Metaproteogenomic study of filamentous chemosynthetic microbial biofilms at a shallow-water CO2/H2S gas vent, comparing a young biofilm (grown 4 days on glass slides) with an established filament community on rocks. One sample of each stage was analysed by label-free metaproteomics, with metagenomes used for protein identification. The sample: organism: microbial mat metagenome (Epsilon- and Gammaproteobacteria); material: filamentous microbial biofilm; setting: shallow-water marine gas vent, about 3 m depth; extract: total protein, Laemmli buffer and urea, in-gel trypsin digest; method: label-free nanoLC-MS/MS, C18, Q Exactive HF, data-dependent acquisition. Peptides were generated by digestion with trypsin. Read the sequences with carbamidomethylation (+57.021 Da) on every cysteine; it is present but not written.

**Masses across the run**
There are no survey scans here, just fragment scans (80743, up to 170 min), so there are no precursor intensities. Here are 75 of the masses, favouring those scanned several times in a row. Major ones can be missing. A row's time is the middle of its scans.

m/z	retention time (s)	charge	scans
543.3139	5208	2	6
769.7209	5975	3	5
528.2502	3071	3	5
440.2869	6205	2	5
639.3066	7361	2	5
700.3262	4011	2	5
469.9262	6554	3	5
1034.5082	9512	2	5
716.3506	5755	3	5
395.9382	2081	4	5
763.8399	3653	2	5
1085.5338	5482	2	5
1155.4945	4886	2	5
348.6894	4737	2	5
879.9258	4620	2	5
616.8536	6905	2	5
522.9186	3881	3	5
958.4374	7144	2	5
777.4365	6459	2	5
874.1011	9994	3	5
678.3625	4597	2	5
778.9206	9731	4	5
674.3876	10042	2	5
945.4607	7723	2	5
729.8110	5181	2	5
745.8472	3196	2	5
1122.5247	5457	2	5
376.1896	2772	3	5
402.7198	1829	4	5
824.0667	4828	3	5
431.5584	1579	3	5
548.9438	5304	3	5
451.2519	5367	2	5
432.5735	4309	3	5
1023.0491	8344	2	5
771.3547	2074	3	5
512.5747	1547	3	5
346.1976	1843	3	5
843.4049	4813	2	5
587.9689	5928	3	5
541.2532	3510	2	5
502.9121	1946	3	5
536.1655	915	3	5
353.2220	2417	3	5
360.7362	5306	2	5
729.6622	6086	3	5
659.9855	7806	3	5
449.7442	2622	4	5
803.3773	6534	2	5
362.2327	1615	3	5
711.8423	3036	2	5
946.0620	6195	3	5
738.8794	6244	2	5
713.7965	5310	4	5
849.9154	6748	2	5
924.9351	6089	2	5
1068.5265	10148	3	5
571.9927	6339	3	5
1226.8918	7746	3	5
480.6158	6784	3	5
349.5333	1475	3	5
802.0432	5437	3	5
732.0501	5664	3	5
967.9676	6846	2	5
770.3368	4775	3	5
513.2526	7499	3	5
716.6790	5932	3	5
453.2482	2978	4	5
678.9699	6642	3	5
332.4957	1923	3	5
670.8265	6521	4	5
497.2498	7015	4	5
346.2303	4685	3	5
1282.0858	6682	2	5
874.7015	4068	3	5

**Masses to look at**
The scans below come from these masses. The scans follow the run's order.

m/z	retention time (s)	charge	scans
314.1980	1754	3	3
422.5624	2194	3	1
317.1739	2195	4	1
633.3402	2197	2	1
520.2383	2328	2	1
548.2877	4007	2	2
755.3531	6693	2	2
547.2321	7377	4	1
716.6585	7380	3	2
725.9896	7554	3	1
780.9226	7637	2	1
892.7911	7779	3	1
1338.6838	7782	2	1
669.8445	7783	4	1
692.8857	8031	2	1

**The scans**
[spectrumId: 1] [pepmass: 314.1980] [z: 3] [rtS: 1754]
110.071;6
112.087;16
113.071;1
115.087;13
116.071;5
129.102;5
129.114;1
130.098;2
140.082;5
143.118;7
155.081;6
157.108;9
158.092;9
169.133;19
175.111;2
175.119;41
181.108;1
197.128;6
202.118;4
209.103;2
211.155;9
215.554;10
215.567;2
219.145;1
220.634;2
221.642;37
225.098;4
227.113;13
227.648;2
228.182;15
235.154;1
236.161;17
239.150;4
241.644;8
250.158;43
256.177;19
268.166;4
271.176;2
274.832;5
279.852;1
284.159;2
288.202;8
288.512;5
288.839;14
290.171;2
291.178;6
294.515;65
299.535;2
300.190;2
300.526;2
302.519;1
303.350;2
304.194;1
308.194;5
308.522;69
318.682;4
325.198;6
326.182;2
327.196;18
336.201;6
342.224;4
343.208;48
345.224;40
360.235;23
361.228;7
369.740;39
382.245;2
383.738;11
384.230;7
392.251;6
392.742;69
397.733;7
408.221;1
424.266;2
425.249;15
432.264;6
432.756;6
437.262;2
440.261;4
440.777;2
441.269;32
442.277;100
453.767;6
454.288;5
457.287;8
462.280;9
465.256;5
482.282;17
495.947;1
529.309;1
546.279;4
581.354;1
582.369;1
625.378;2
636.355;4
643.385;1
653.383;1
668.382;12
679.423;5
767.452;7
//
Fragment matches: Imm-R-NH3 at 112.087, a1 at 129.114, internal PG at 155.081, y1-H2O at 157.108, y1-NH3 at 158.092, y1 at 175.119, y4++ at 221.642, a2 at 228.182, b2-NH3 at 239.150, b4-NH3++ at 241.644, b4++ at 250.158, b2 at 256.177, internal PGL at 268.166, y2-NH3 at 271.176, y2 at 288.202, b5-NH3++ at 290.171, y5-NH3++ at 291.178, precursor-H2O+++ at 308.194, precursor-NH3+++ at 308.522, b6-NH3++ at 318.682, b3-H2O at 325.198, b3-NH3 at 326.182, b6++ at 327.196, b3 at 343.208, y3 at 345.224, b7++ at 383.738, y7-NH3++ at 384.230, y7++ at 392.742, y4-H2O at 424.266, y4-NH3 at 425.249, internal VSRP at 440.261, y4 at 442.277, b4-NH3 at 482.282, y5-NH3 at 581.354, b6-NH3 at 636.355, b6 at 653.383, y6-NH3 at 668.382, y7-NH3 at 767.452
Best hit: RVSRPGLR
How sure: secure
Could also be: none

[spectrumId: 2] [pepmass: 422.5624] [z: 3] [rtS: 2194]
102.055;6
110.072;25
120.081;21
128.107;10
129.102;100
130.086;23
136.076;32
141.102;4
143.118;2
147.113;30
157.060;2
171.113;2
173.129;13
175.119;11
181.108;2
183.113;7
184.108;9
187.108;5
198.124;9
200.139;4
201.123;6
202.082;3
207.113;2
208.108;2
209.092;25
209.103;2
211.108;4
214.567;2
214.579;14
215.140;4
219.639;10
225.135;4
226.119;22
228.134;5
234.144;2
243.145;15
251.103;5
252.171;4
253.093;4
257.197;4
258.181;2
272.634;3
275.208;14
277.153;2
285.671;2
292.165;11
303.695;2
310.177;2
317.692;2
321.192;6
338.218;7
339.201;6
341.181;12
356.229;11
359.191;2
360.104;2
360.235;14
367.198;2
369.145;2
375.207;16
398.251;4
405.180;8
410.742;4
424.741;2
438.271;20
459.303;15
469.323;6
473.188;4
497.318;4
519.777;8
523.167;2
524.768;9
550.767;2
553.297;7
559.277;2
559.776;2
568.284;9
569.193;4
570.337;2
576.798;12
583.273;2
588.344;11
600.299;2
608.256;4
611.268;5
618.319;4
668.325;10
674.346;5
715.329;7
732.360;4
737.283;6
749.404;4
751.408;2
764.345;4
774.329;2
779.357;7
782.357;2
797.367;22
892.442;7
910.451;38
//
Fragment matches: Imm-E at 102.055, y1-H2O at 129.102, y1-NH3 at 130.086, Imm-Y at 136.076, y1 at 147.113, a2 at 200.139, b2-NH3 at 211.108, y3++ at 219.639, b2 at 228.134, y2-H2O at 257.197, y2-NH3 at 258.181, y2 at 275.208, y4++ at 277.153, b3-H2O at 338.218, b3-NH3 at 339.201, b3 at 356.229, internal EDD at 360.104, y3 at 438.271, internal LEDD at 473.188, y8++ at 519.777, internal EDDY at 523.167, y4 at 553.297, y9-NH3++ at 568.284, y9++ at 576.798, y5 at 668.325, y6-H2O at 779.357, y6 at 797.367, y7-H2O at 892.442, y7 at 910.451
Best hit: INKLEDDYKK
How sure: secure
Could also be: none

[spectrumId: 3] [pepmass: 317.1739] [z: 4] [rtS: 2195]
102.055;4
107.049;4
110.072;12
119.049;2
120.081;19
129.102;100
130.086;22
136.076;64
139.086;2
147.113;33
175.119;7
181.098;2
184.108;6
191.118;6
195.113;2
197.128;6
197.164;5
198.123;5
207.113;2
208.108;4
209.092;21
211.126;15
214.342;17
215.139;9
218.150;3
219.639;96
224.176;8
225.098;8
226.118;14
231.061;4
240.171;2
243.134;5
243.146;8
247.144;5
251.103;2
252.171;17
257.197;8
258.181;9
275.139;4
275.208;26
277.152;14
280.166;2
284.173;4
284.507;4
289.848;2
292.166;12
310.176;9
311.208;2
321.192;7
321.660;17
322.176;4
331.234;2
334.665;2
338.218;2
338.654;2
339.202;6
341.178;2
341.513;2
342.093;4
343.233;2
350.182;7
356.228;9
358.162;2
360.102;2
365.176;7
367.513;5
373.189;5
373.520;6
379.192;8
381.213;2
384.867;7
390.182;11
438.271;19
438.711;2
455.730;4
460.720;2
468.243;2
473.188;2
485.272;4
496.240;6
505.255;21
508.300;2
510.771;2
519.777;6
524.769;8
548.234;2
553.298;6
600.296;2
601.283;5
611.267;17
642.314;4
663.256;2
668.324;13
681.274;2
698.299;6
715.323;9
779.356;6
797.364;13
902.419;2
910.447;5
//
The same neutral mass as scan 2, at another charge and at about the same time. Shared peaks include that scan's y3, y3++, y4, y4++, y5, y6, y7 and y8++.
Fragment matches: Imm-E at 102.055, y1-H2O at 129.102, y1-NH3 at 130.086, Imm-Y at 136.076, y1 at 147.113, y3-NH3++ at 211.126, internal LE-CO at 215.139, y3++ at 219.639, internal DD at 231.061, internal LE at 243.134, internal NK at 243.146, y2-H2O at 257.197, y2-NH3 at 258.181, y2 at 275.208, y4++ at 277.152, internal YK at 292.166, y5++ at 334.665, b3-H2O at 338.218, b3-NH3 at 339.202, internal EDD-H2O at 342.093, b3 at 356.228, internal LED at 358.162, internal EDD at 360.102, y9+++ at 384.867, y6-H2O++ at 390.182, y3 at 438.271, y7++ at 455.730, internal LEDD at 473.188, internal NKLE at 485.272, b8++ at 496.240, y8-H2O++ at 510.771, y8++ at 519.777, y4 at 553.298, y5 at 668.324, y6-H2O at 779.356, y6 at 797.364, y7 at 910.447
Best hit: INKLEDDYKK
How sure: secure
Could also be: none

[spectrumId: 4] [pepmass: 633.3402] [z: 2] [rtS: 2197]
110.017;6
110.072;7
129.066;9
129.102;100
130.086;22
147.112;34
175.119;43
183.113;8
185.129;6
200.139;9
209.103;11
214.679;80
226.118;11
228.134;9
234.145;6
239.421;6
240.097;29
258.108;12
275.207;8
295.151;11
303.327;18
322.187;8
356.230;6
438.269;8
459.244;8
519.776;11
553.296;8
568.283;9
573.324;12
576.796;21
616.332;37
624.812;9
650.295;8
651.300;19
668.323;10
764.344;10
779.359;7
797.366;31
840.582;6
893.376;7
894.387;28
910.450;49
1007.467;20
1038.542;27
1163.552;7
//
The same neutral mass as scan 2, at another charge and at about the same time. Recurring here: scan 2's y2, y3, y4, y5, y6, y7, y8++ and y9++.
Fragment matches: y1-H2O at 129.102, y1-NH3 at 130.086, y1 at 147.112, a2 at 200.139, b2 at 228.134, y2 at 275.207, b3 at 356.230, y3 at 438.269, y8++ at 519.776, y4 at 553.296, y9-NH3++ at 568.283, y9++ at 576.796, y5-NH3 at 651.300, y5 at 668.323, y6-H2O at 779.359, y6 at 797.366, y7 at 910.450, y8 at 1038.542
Best hit: INKLEDDYKK
How sure: secure
Could also be: none

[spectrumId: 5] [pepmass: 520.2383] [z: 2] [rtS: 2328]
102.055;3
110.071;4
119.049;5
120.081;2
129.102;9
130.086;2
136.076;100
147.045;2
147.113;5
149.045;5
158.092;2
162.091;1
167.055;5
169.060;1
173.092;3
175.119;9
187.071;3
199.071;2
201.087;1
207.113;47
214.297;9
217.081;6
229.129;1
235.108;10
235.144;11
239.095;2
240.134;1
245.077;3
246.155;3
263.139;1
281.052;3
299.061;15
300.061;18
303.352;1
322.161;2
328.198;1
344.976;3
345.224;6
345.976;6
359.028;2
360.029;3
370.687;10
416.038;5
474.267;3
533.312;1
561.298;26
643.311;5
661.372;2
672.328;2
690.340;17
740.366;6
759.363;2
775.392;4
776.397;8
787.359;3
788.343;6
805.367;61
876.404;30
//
Fragment matches: Imm-E at 102.055, Imm-Y at 136.076, y1-NH3 at 158.092, y1 at 175.119, internal AN(+0.98) at 187.071, internal ES-H2O at 199.071, a2 at 207.113, internal ES at 217.081, y2-NH3 at 229.129, b2 at 235.108, internal N(+0.98)E at 245.077, y2 at 246.155, y3-NH3 at 328.198, y3 at 345.224, y4 at 474.267, y5 at 561.298, y6-H2O at 672.328, y6 at 690.340, y7-H2O at 787.359, y7-NH3 at 788.343, y7 at 805.367, y8 at 876.404
Best hit: YAN(+0.98)ESEVAR
How sure: secure
Could also be: none

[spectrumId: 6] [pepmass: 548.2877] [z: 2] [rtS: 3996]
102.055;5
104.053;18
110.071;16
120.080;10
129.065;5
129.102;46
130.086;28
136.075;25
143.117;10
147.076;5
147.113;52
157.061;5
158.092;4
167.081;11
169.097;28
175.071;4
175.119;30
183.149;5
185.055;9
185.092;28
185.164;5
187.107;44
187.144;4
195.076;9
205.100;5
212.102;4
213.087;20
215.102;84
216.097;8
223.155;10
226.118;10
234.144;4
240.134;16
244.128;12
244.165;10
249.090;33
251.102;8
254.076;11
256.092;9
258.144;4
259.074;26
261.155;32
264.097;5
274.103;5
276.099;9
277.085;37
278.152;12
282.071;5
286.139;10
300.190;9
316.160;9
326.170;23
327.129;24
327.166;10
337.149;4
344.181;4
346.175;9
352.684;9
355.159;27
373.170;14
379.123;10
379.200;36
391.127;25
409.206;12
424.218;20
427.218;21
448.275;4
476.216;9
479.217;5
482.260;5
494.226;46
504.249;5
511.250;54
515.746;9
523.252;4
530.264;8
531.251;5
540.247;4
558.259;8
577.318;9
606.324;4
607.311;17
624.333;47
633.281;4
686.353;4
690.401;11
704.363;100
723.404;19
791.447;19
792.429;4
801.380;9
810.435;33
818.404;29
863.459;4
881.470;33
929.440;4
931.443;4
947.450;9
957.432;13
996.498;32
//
Fragment matches: y1-H2O at 129.102, y1-NH3 at 130.086, Imm-Y at 136.075, y1 at 147.113, a2 at 187.107, b2 at 215.102, y2-NH3 at 244.128, internal DAS-H2O at 256.092, a3 at 258.144, y2 at 261.155, internal DAS at 274.103, b3 at 286.139, internal SVL at 300.190, b4-H2O at 355.159, b4 at 373.170, y3 at 424.218, y4-NH3 at 494.226, y4 at 511.250, y5-H2O at 606.324, y5-NH3 at 607.311, y5 at 624.333, y6 at 723.404, y7-H2O at 792.429, y7 at 810.435, y8-H2O at 863.459, y8 at 881.470, b9-H2O at 931.443, y9 at 996.498
Best hit: VDASVLSYNK
How sure: secure
Could also be: none
Looks chimeric with: SSMTIETISK (2+), giving b2 at 175.071, y2 at 234.144, y4 at 448.275, y5 at 577.318, y6 at 690.401, y7 at 791.447

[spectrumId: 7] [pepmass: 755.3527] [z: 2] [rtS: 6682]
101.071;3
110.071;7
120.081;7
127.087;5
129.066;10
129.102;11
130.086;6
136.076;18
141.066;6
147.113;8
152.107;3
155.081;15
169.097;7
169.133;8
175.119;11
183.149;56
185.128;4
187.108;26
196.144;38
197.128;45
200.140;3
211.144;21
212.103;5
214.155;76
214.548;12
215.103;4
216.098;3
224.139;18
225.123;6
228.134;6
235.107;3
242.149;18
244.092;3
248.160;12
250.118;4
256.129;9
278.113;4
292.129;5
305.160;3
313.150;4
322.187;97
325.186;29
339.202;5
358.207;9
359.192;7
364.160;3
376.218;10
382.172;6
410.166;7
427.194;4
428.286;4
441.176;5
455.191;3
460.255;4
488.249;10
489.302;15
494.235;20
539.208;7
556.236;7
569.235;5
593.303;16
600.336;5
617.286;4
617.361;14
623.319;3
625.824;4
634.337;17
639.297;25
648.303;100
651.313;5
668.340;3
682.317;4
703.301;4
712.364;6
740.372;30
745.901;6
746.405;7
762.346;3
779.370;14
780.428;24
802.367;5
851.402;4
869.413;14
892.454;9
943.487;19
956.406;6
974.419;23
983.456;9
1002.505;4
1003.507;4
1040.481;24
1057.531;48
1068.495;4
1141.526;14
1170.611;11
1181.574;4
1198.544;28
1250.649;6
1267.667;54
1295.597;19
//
Fragment matches: no ion series assigned
Best hit: not identified

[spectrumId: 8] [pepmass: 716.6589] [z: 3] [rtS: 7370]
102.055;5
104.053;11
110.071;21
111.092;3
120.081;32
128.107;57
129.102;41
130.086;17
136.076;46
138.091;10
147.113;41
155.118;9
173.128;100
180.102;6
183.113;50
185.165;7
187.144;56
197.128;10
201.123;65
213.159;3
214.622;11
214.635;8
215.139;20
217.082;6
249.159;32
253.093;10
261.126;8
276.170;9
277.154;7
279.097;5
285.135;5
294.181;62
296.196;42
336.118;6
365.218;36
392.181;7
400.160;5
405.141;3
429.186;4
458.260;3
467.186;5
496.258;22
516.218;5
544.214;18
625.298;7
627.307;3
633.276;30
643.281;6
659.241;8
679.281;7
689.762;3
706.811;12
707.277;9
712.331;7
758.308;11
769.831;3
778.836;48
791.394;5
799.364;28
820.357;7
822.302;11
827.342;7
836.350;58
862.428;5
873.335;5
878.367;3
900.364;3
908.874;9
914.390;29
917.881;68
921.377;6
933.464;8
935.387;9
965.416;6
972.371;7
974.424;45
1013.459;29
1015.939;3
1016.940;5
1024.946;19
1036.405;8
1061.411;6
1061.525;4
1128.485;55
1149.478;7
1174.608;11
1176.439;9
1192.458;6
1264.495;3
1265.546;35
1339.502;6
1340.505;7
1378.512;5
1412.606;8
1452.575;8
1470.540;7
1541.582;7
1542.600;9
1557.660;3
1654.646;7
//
Fragment matches: Imm-E at 102.055, Imm-M at 104.053, Imm-H at 110.071, Imm-F at 120.081, y1-H2O at 129.102, y1-NH3 at 130.086, Imm-Y at 136.076, y1 at 147.113, a2 at 173.128, y3++ at 183.113, internal TL-CO at 187.144, internal TL-H2O at 197.128, b2 at 201.123, internal TL at 215.139, internal SE at 217.082, internal HD at 253.093, y2-H2O at 276.170, y2-NH3 at 277.154, internal YD at 279.097, internal FH at 285.135, y2 at 294.181, b3-H2O at 296.196, internal YDG at 336.118, y3 at 365.218, internal LYD at 392.181, internal FHD at 400.160, internal GSFH at 429.186, internal HDVD at 467.186, y4 at 496.258, y5 at 625.298, y11++ at 633.276, y12++ at 706.811, y6 at 712.331, y14-H2O++ at 769.831, y14++ at 778.836, y7 at 799.364, y15-H2O++ at 827.342, y15++ at 836.350, y16-H2O++ at 908.874, y8 at 914.390, y16++ at 917.881, y17-H2O++ at 965.416, y17++ at 974.424, y9 at 1013.459, y18-H2O++ at 1015.939, y18++ at 1024.946, y10 at 1128.485, y11 at 1265.546, y12 at 1412.606
Best hit: VTLYDGSFHDVDSSEMAFK
How sure: secure
Could also be: none

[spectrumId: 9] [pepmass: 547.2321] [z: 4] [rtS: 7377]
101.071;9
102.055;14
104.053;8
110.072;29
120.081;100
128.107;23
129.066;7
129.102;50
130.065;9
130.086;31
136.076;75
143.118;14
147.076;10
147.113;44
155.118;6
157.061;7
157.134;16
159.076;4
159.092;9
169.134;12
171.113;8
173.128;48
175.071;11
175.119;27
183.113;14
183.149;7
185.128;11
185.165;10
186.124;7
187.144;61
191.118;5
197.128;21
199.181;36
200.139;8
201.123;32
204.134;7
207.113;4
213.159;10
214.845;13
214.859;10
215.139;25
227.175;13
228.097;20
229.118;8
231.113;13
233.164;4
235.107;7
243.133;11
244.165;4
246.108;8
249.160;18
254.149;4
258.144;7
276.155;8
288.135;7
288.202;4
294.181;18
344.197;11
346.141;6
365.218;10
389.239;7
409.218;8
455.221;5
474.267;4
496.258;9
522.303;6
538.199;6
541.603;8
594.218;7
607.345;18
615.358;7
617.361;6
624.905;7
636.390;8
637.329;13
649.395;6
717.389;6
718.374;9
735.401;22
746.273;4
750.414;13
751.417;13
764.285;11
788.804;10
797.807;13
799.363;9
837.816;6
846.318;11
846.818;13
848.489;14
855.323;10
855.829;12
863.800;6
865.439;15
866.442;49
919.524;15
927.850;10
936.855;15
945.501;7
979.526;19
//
Relative to scan 8, the neutral mass is about 37.94 Da heavier. Recurring here: that scan's b2, y1, y2, y3, y3++, y4 and y7. Shifted by that mass, divided by the ion's charge: that scan's y14++ to 797.807, y15++ to 855.323, y16++ to 936.855.
Fragment matches: Imm-E at 102.055, Imm-M at 104.053, Imm-H at 110.072, Imm-F at 120.081, y1-H2O at 129.102, y1-NH3 at 130.086, Imm-Y at 136.076, y1 at 147.113, a2 at 173.128, y3++ at 183.113, b2 at 201.123, y2 at 294.181, y3 at 365.218, y4 at 496.258, y16+++ at 624.905, y14-H2O++ at 788.804, y14++ at 797.807, y7 at 799.363, y15-H2O++ at 846.318, y15-NH3++ at 846.818, y15++ at 855.323, y15++ isotope at 855.829, y16-H2O++ at 927.850, y16++ at 936.855
Best hit: VTLYDGSFHDVDSSEMAFK + a calcium ion in place of two protons (+37.947 Da) (site open)
How sure: probable
Could also be: none

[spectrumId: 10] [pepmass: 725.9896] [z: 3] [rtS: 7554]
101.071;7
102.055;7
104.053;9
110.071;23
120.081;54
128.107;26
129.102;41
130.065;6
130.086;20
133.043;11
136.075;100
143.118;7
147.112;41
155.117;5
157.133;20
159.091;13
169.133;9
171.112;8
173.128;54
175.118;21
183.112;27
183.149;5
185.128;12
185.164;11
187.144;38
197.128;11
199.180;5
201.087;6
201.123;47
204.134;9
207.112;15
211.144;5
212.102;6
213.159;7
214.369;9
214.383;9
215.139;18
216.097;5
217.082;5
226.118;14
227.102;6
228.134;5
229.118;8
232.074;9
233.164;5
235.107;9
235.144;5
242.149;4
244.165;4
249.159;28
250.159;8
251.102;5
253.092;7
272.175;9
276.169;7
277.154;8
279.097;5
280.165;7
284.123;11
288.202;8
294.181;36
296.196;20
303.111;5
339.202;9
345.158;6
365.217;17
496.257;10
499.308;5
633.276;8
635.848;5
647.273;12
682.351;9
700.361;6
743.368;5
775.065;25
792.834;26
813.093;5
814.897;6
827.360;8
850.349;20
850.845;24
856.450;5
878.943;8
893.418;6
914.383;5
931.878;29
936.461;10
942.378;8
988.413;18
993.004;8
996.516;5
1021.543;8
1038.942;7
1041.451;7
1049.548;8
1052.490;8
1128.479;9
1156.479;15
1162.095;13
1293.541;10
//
Fragment matches: Imm-E at 102.055, Imm-M at 104.053, Imm-H at 110.071, Imm-F at 120.081, y1-H2O at 129.102, y1-NH3 at 130.086, Imm-Y at 136.075, y1 at 147.112, a2 at 173.128, y3++ at 183.112, internal TL-CO at 187.144, internal TL-H2O at 197.128, b2 at 201.123, internal SF-CO at 207.112, internal TL at 215.139, internal SE at 217.082, internal SF at 235.107, internal YD-CO at 251.102, internal HD at 253.092, y2-H2O at 276.169, y2-NH3 at 277.154, internal YD at 279.097, y2 at 294.181, b3-H2O at 296.196, y3 at 365.217, y4 at 496.257, y11++ at 647.273, y14++ at 792.834, y7 at 827.360, y15++ at 850.349, y15++ isotope at 850.845, y16++ at 931.878, y8 at 942.378, y17++ at 988.413, y18++ at 1038.942, y9 at 1041.451, y10 at 1156.479, y11 at 1293.541
Best hit: VTLYDGSFHDVDS(+27.99)SEMAFK
How sure: uncertain
Could also be: VTLYDGSFHDVDSS(+27.99)EMAFK [uncertain]

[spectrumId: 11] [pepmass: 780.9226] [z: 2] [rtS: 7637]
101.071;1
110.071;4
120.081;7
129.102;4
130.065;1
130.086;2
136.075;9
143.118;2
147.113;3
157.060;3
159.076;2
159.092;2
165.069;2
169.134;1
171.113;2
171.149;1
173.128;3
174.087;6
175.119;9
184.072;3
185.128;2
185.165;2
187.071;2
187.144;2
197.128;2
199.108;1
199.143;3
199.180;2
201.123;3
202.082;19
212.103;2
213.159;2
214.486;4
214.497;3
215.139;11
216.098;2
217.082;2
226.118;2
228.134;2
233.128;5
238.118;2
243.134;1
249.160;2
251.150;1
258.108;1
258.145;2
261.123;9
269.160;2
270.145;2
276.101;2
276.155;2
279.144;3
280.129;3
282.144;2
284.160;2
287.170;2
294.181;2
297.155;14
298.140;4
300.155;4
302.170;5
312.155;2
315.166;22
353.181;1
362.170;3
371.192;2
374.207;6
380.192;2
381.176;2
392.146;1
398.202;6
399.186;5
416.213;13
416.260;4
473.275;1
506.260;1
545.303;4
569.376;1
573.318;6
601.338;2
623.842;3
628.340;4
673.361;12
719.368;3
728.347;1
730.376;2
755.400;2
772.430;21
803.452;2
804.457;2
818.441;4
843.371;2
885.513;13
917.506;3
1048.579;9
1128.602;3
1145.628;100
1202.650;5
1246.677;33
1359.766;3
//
Fragment matches: Imm-Q at 101.071, Imm-Y at 136.075, internal TP-CO at 171.113, internal SI-CO at 173.128, a2 at 174.087, y1 at 175.119, b2-H2O at 184.072, internal IV-CO at 185.165, internal IT-CO at 187.144, internal IT-H2O at 197.128, internal TP at 199.108, internal SI at 201.123, b2 at 202.082, internal IV at 213.159, internal IT at 215.139, internal VQ at 228.134, internal PY-CO at 233.128, internal EI at 243.134, internal QE at 258.108, internal PY at 261.123, internal SIT-H2O at 284.160, a3 at 287.170, b3-H2O at 297.155, b3-NH3 at 298.140, internal SIT at 302.170, b3 at 315.166, internal QEI-H2O at 353.181, internal TPY at 362.170, internal QEI at 371.192, internal PYI at 374.207, b4-H2O at 398.202, b4-NH3 at 399.186, b4 at 416.213, y3 at 416.260, internal PYIV at 473.275, y4 at 545.303, y9++ at 573.318, y10++ at 623.842, y5 at 673.361, internal PYIVQE at 730.376, y6-NH3 at 755.400, y6 at 772.430, y7 at 885.513, y8 at 1048.579, y9-NH3 at 1128.602, y9 at 1145.628, y10 at 1246.677, y11 at 1359.766
Best hit: NSITPYIVQEIQR
How sure: secure
Could also be: none

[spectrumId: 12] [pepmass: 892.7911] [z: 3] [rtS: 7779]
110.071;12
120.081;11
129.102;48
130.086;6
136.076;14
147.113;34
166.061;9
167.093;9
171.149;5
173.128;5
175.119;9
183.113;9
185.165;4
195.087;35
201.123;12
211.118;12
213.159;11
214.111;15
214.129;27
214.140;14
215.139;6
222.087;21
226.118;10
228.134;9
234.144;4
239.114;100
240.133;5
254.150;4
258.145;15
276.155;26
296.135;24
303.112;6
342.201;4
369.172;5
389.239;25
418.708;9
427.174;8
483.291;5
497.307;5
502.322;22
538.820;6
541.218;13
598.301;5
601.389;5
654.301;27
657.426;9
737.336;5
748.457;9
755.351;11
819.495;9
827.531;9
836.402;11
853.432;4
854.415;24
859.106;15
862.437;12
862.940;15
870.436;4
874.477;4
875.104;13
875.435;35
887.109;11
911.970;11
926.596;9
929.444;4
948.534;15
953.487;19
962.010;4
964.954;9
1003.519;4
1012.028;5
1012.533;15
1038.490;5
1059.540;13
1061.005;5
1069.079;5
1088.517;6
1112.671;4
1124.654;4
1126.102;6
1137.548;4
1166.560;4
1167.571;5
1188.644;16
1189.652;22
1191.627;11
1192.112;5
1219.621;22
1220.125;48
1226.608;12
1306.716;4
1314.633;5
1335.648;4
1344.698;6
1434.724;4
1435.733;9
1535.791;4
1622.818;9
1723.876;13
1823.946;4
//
Fragment matches: Imm-H at 110.071, Imm-F at 120.081, y1-H2O at 129.102, y1-NH3 at 130.086, y1 at 147.113, internal HG-CO at 167.093, internal TV-CO at 173.128, internal TV-H2O at 183.113, internal VL-CO at 185.165, internal HG at 195.087, internal TV at 201.123, a2 at 211.118, internal VL at 213.159, internal IT at 215.139, internal NI at 228.134, b2 at 239.114, y2-H2O at 258.145, y2 at 276.155, b3 at 296.135, internal GMN at 303.112, b7-H2O++ at 369.172, y3 at 389.239, b8-H2O++ at 418.708, b4 at 427.174, y4 at 502.322, y9++ at 538.820, b5 at 541.218, y5 at 601.389, b6 at 654.301, b7-H2O at 737.336, y6 at 748.457, b7 at 755.351, y7 at 819.495, b8-H2O at 836.402, y15-H2O++ at 853.432, b8 at 854.415, y23+++ at 859.106, y15++ at 862.437, y15++ isotope at 862.940, precursor-NH3+++ at 887.109, y16++ at 911.970, b17++ at 929.444, y8 at 948.534, b9 at 953.487, b18++ at 964.954, y18-NH3++ at 1003.519, y18++ at 1012.028, b19++ at 1038.490, b22-H2O++ at 1192.112, y22++ at 1219.621, y22++ isotope at 1220.125, y13 at 1535.791, y14 at 1622.818, y15 at 1723.876
Best hit: THGMNITVVTSTENDKEAFVLLEK
How sure: secure
Could also be: none

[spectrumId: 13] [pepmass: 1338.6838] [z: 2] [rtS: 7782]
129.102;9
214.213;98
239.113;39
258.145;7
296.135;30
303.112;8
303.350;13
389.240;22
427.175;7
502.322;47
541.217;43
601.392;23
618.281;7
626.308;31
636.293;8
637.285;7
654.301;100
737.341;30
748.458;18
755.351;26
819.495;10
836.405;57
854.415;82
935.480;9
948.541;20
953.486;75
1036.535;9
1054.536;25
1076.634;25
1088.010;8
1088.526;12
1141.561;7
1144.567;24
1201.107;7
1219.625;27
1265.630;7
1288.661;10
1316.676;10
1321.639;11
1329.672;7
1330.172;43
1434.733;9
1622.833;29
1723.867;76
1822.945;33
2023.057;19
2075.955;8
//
The same neutral mass as scan 12, in a different charge state and at about the same time. The peaks in common include that scan's y4, y5, y6, y7, y8, y14, y15 and y22++.
Fragment matches: y1-H2O at 129.102, b2 at 239.113, y2-H2O at 258.145, b3 at 296.135, internal GMN at 303.112, y3 at 389.240, b4 at 427.175, y4 at 502.322, b5 at 541.217, y5 at 601.392, a6 at 626.308, b6-H2O at 636.293, b6-NH3 at 637.285, b6 at 654.301, b7-H2O at 737.341, y6 at 748.458, b7 at 755.351, y7 at 819.495, b8-H2O at 836.405, b8 at 854.415, b9-H2O at 935.480, y8 at 948.541, b9 at 953.486, b10-H2O at 1036.535, b10 at 1054.536, y9 at 1076.634, b20++ at 1088.010, b11 at 1141.561, b21++ at 1144.567, b22++ at 1201.107, y22++ at 1219.625, b23++ at 1265.630, y11-NH3 at 1288.661, precursor-H2O++ at 1329.672, precursor-NH3++ at 1330.172, y12 at 1434.733, y14 at 1622.833, y15 at 1723.867, y16 at 1822.945, y18 at 2023.057, b19 at 2075.955
Best hit: THGMNITVVTSTENDKEAFVLLEK
How sure: secure
Could also be: none

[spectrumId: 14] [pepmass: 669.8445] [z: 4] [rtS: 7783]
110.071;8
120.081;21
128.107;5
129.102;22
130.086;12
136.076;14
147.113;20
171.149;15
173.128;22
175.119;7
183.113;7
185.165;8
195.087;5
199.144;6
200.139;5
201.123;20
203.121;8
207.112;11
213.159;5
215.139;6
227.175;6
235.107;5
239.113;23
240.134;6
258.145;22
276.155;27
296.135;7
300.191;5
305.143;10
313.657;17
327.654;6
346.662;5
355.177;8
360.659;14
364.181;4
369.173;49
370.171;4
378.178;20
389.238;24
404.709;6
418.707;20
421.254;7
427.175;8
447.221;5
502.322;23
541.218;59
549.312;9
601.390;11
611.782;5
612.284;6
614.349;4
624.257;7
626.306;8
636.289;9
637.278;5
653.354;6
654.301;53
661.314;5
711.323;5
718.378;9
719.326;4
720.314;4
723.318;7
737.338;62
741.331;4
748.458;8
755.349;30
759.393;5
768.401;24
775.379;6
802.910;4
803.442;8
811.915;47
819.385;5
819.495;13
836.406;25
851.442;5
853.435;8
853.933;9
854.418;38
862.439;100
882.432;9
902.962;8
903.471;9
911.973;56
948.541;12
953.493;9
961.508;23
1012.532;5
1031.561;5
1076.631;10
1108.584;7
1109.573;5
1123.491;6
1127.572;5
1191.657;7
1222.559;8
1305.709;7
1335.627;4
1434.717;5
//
Same neutral mass as scan 12, at another charge and at about the same time. Shared peaks include that scan's y3, y4, y5, y6, y7, y8, y15++ and y16++.
Fragment matches: Imm-H at 110.071, Imm-F at 120.081, y1-H2O at 129.102, y1-NH3 at 130.086, y1 at 147.113, internal VV-CO at 171.149, internal TV-CO at 173.128, internal TV-H2O at 183.113, internal VL-CO at 185.165, internal HG at 195.087, internal VV at 199.144, internal TV at 201.123, internal VL at 213.159, internal IT at 215.139, internal LL at 227.175, b2 at 239.113, y2-H2O at 258.145, y2 at 276.155, b3 at 296.135, internal TVV at 300.191, b6++ at 327.654, b7-H2O++ at 369.173, b7++ at 378.178, y3 at 389.238, b8-H2O++ at 418.707, b4 at 427.175, internal EAFV at 447.221, y4 at 502.322, b5 at 541.218, y5 at 601.390, a6 at 626.306, b6-H2O at 636.289, b6-NH3 at 637.278, y11++ at 653.354, b6 at 654.301, b7-H2O at 737.338, y6 at 748.458, b7 at 755.349, y13-H2O++ at 759.393, y13++ at 768.401, y14-H2O++ at 802.910, y14++ at 811.915, y7 at 819.495, b8-H2O at 836.406, y15-H2O++ at 853.435, y15-NH3++ at 853.933, b8 at 854.418, y15++ at 862.439, y16-H2O++ at 902.962, y16-H2O++ isotope at 903.471, y16++ at 911.973, y8 at 948.541, b9 at 953.493, y17++ at 961.508, y9 at 1076.631, y10 at 1191.657, y11 at 1305.709
Best hit: THGMNITVVTSTENDKEAFVLLEK
How sure: secure
Could also be: none

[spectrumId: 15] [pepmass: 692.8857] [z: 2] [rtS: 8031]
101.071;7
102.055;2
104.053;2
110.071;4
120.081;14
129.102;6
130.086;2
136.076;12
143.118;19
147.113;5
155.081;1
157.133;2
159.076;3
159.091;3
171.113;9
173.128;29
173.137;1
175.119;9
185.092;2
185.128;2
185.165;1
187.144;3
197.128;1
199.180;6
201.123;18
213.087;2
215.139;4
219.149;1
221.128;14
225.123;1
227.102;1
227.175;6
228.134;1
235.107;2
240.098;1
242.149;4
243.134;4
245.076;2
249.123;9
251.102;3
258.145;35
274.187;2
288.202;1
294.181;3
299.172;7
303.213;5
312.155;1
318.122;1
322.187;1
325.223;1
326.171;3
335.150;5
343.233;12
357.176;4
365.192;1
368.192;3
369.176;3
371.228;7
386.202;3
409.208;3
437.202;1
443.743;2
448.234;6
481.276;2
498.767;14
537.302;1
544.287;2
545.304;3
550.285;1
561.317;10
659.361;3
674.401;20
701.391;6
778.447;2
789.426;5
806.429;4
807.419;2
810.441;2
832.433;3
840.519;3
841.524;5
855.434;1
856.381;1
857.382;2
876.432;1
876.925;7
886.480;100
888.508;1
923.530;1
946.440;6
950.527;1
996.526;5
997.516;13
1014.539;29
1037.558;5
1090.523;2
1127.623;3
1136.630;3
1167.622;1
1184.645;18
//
Fragment matches: Imm-Q at 101.071, internal IG-CO at 143.118, internal IG at 171.113, a2 at 173.128, y1 at 175.119, internal PD-CO at 185.092, internal IL-CO at 199.180, b2 at 201.123, internal PD at 213.087, internal IL at 227.175, internal IQ at 242.149, b3 at 258.145, internal GIQ at 299.172, y2-NH3 at 318.122, internal PDI at 326.171, y2 at 335.150, a4 at 343.233, b4 at 371.228, y7++ at 443.743, y3 at 448.234, b5-H2O at 481.276, y8-H2O++ at 498.767, y4-NH3 at 544.287, y4 at 561.317, y5 at 674.401, y6 at 789.426, b8-NH3 at 807.419, y7 at 886.480, y8-H2O at 996.526, y8-NH3 at 997.516, y8 at 1014.539, y9 at 1127.623, y10-NH3 at 1167.622, y10 at 1184.645
Best hit: SIGIQPDILICR
How sure: favoured
Could also be: SIGIQPDILLCR [outside chance]

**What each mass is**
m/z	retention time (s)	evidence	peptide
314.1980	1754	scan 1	RVSRPGLR
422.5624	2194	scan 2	INKLEDDYKK
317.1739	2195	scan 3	INKLEDDYKK
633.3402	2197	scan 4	INKLEDDYKK
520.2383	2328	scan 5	YAN(+0.98)ESEVAR
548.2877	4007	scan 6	VDASVLSYNK
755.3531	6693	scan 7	unknown
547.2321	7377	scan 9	VTLYDGSFHDVDSSEMAFK with a calcium ion in place of two protons (+37.947 Da) (unlocalised)
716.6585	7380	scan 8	VTLYDGSFHDVDSSEMAFK
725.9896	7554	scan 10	VTLYDGSFHDVDS(+27.99)SEMAFK (site uncertain)
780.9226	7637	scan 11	NSITPYIVQEIQR
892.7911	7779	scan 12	THGMNITVVTSTENDKEAFVLLEK
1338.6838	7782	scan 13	THGMNITVVTSTENDKEAFVLLEK
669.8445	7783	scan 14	THGMNITVVTSTENDKEAFVLLEK
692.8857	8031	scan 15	SIGIQPDILICR (I or L uncertain)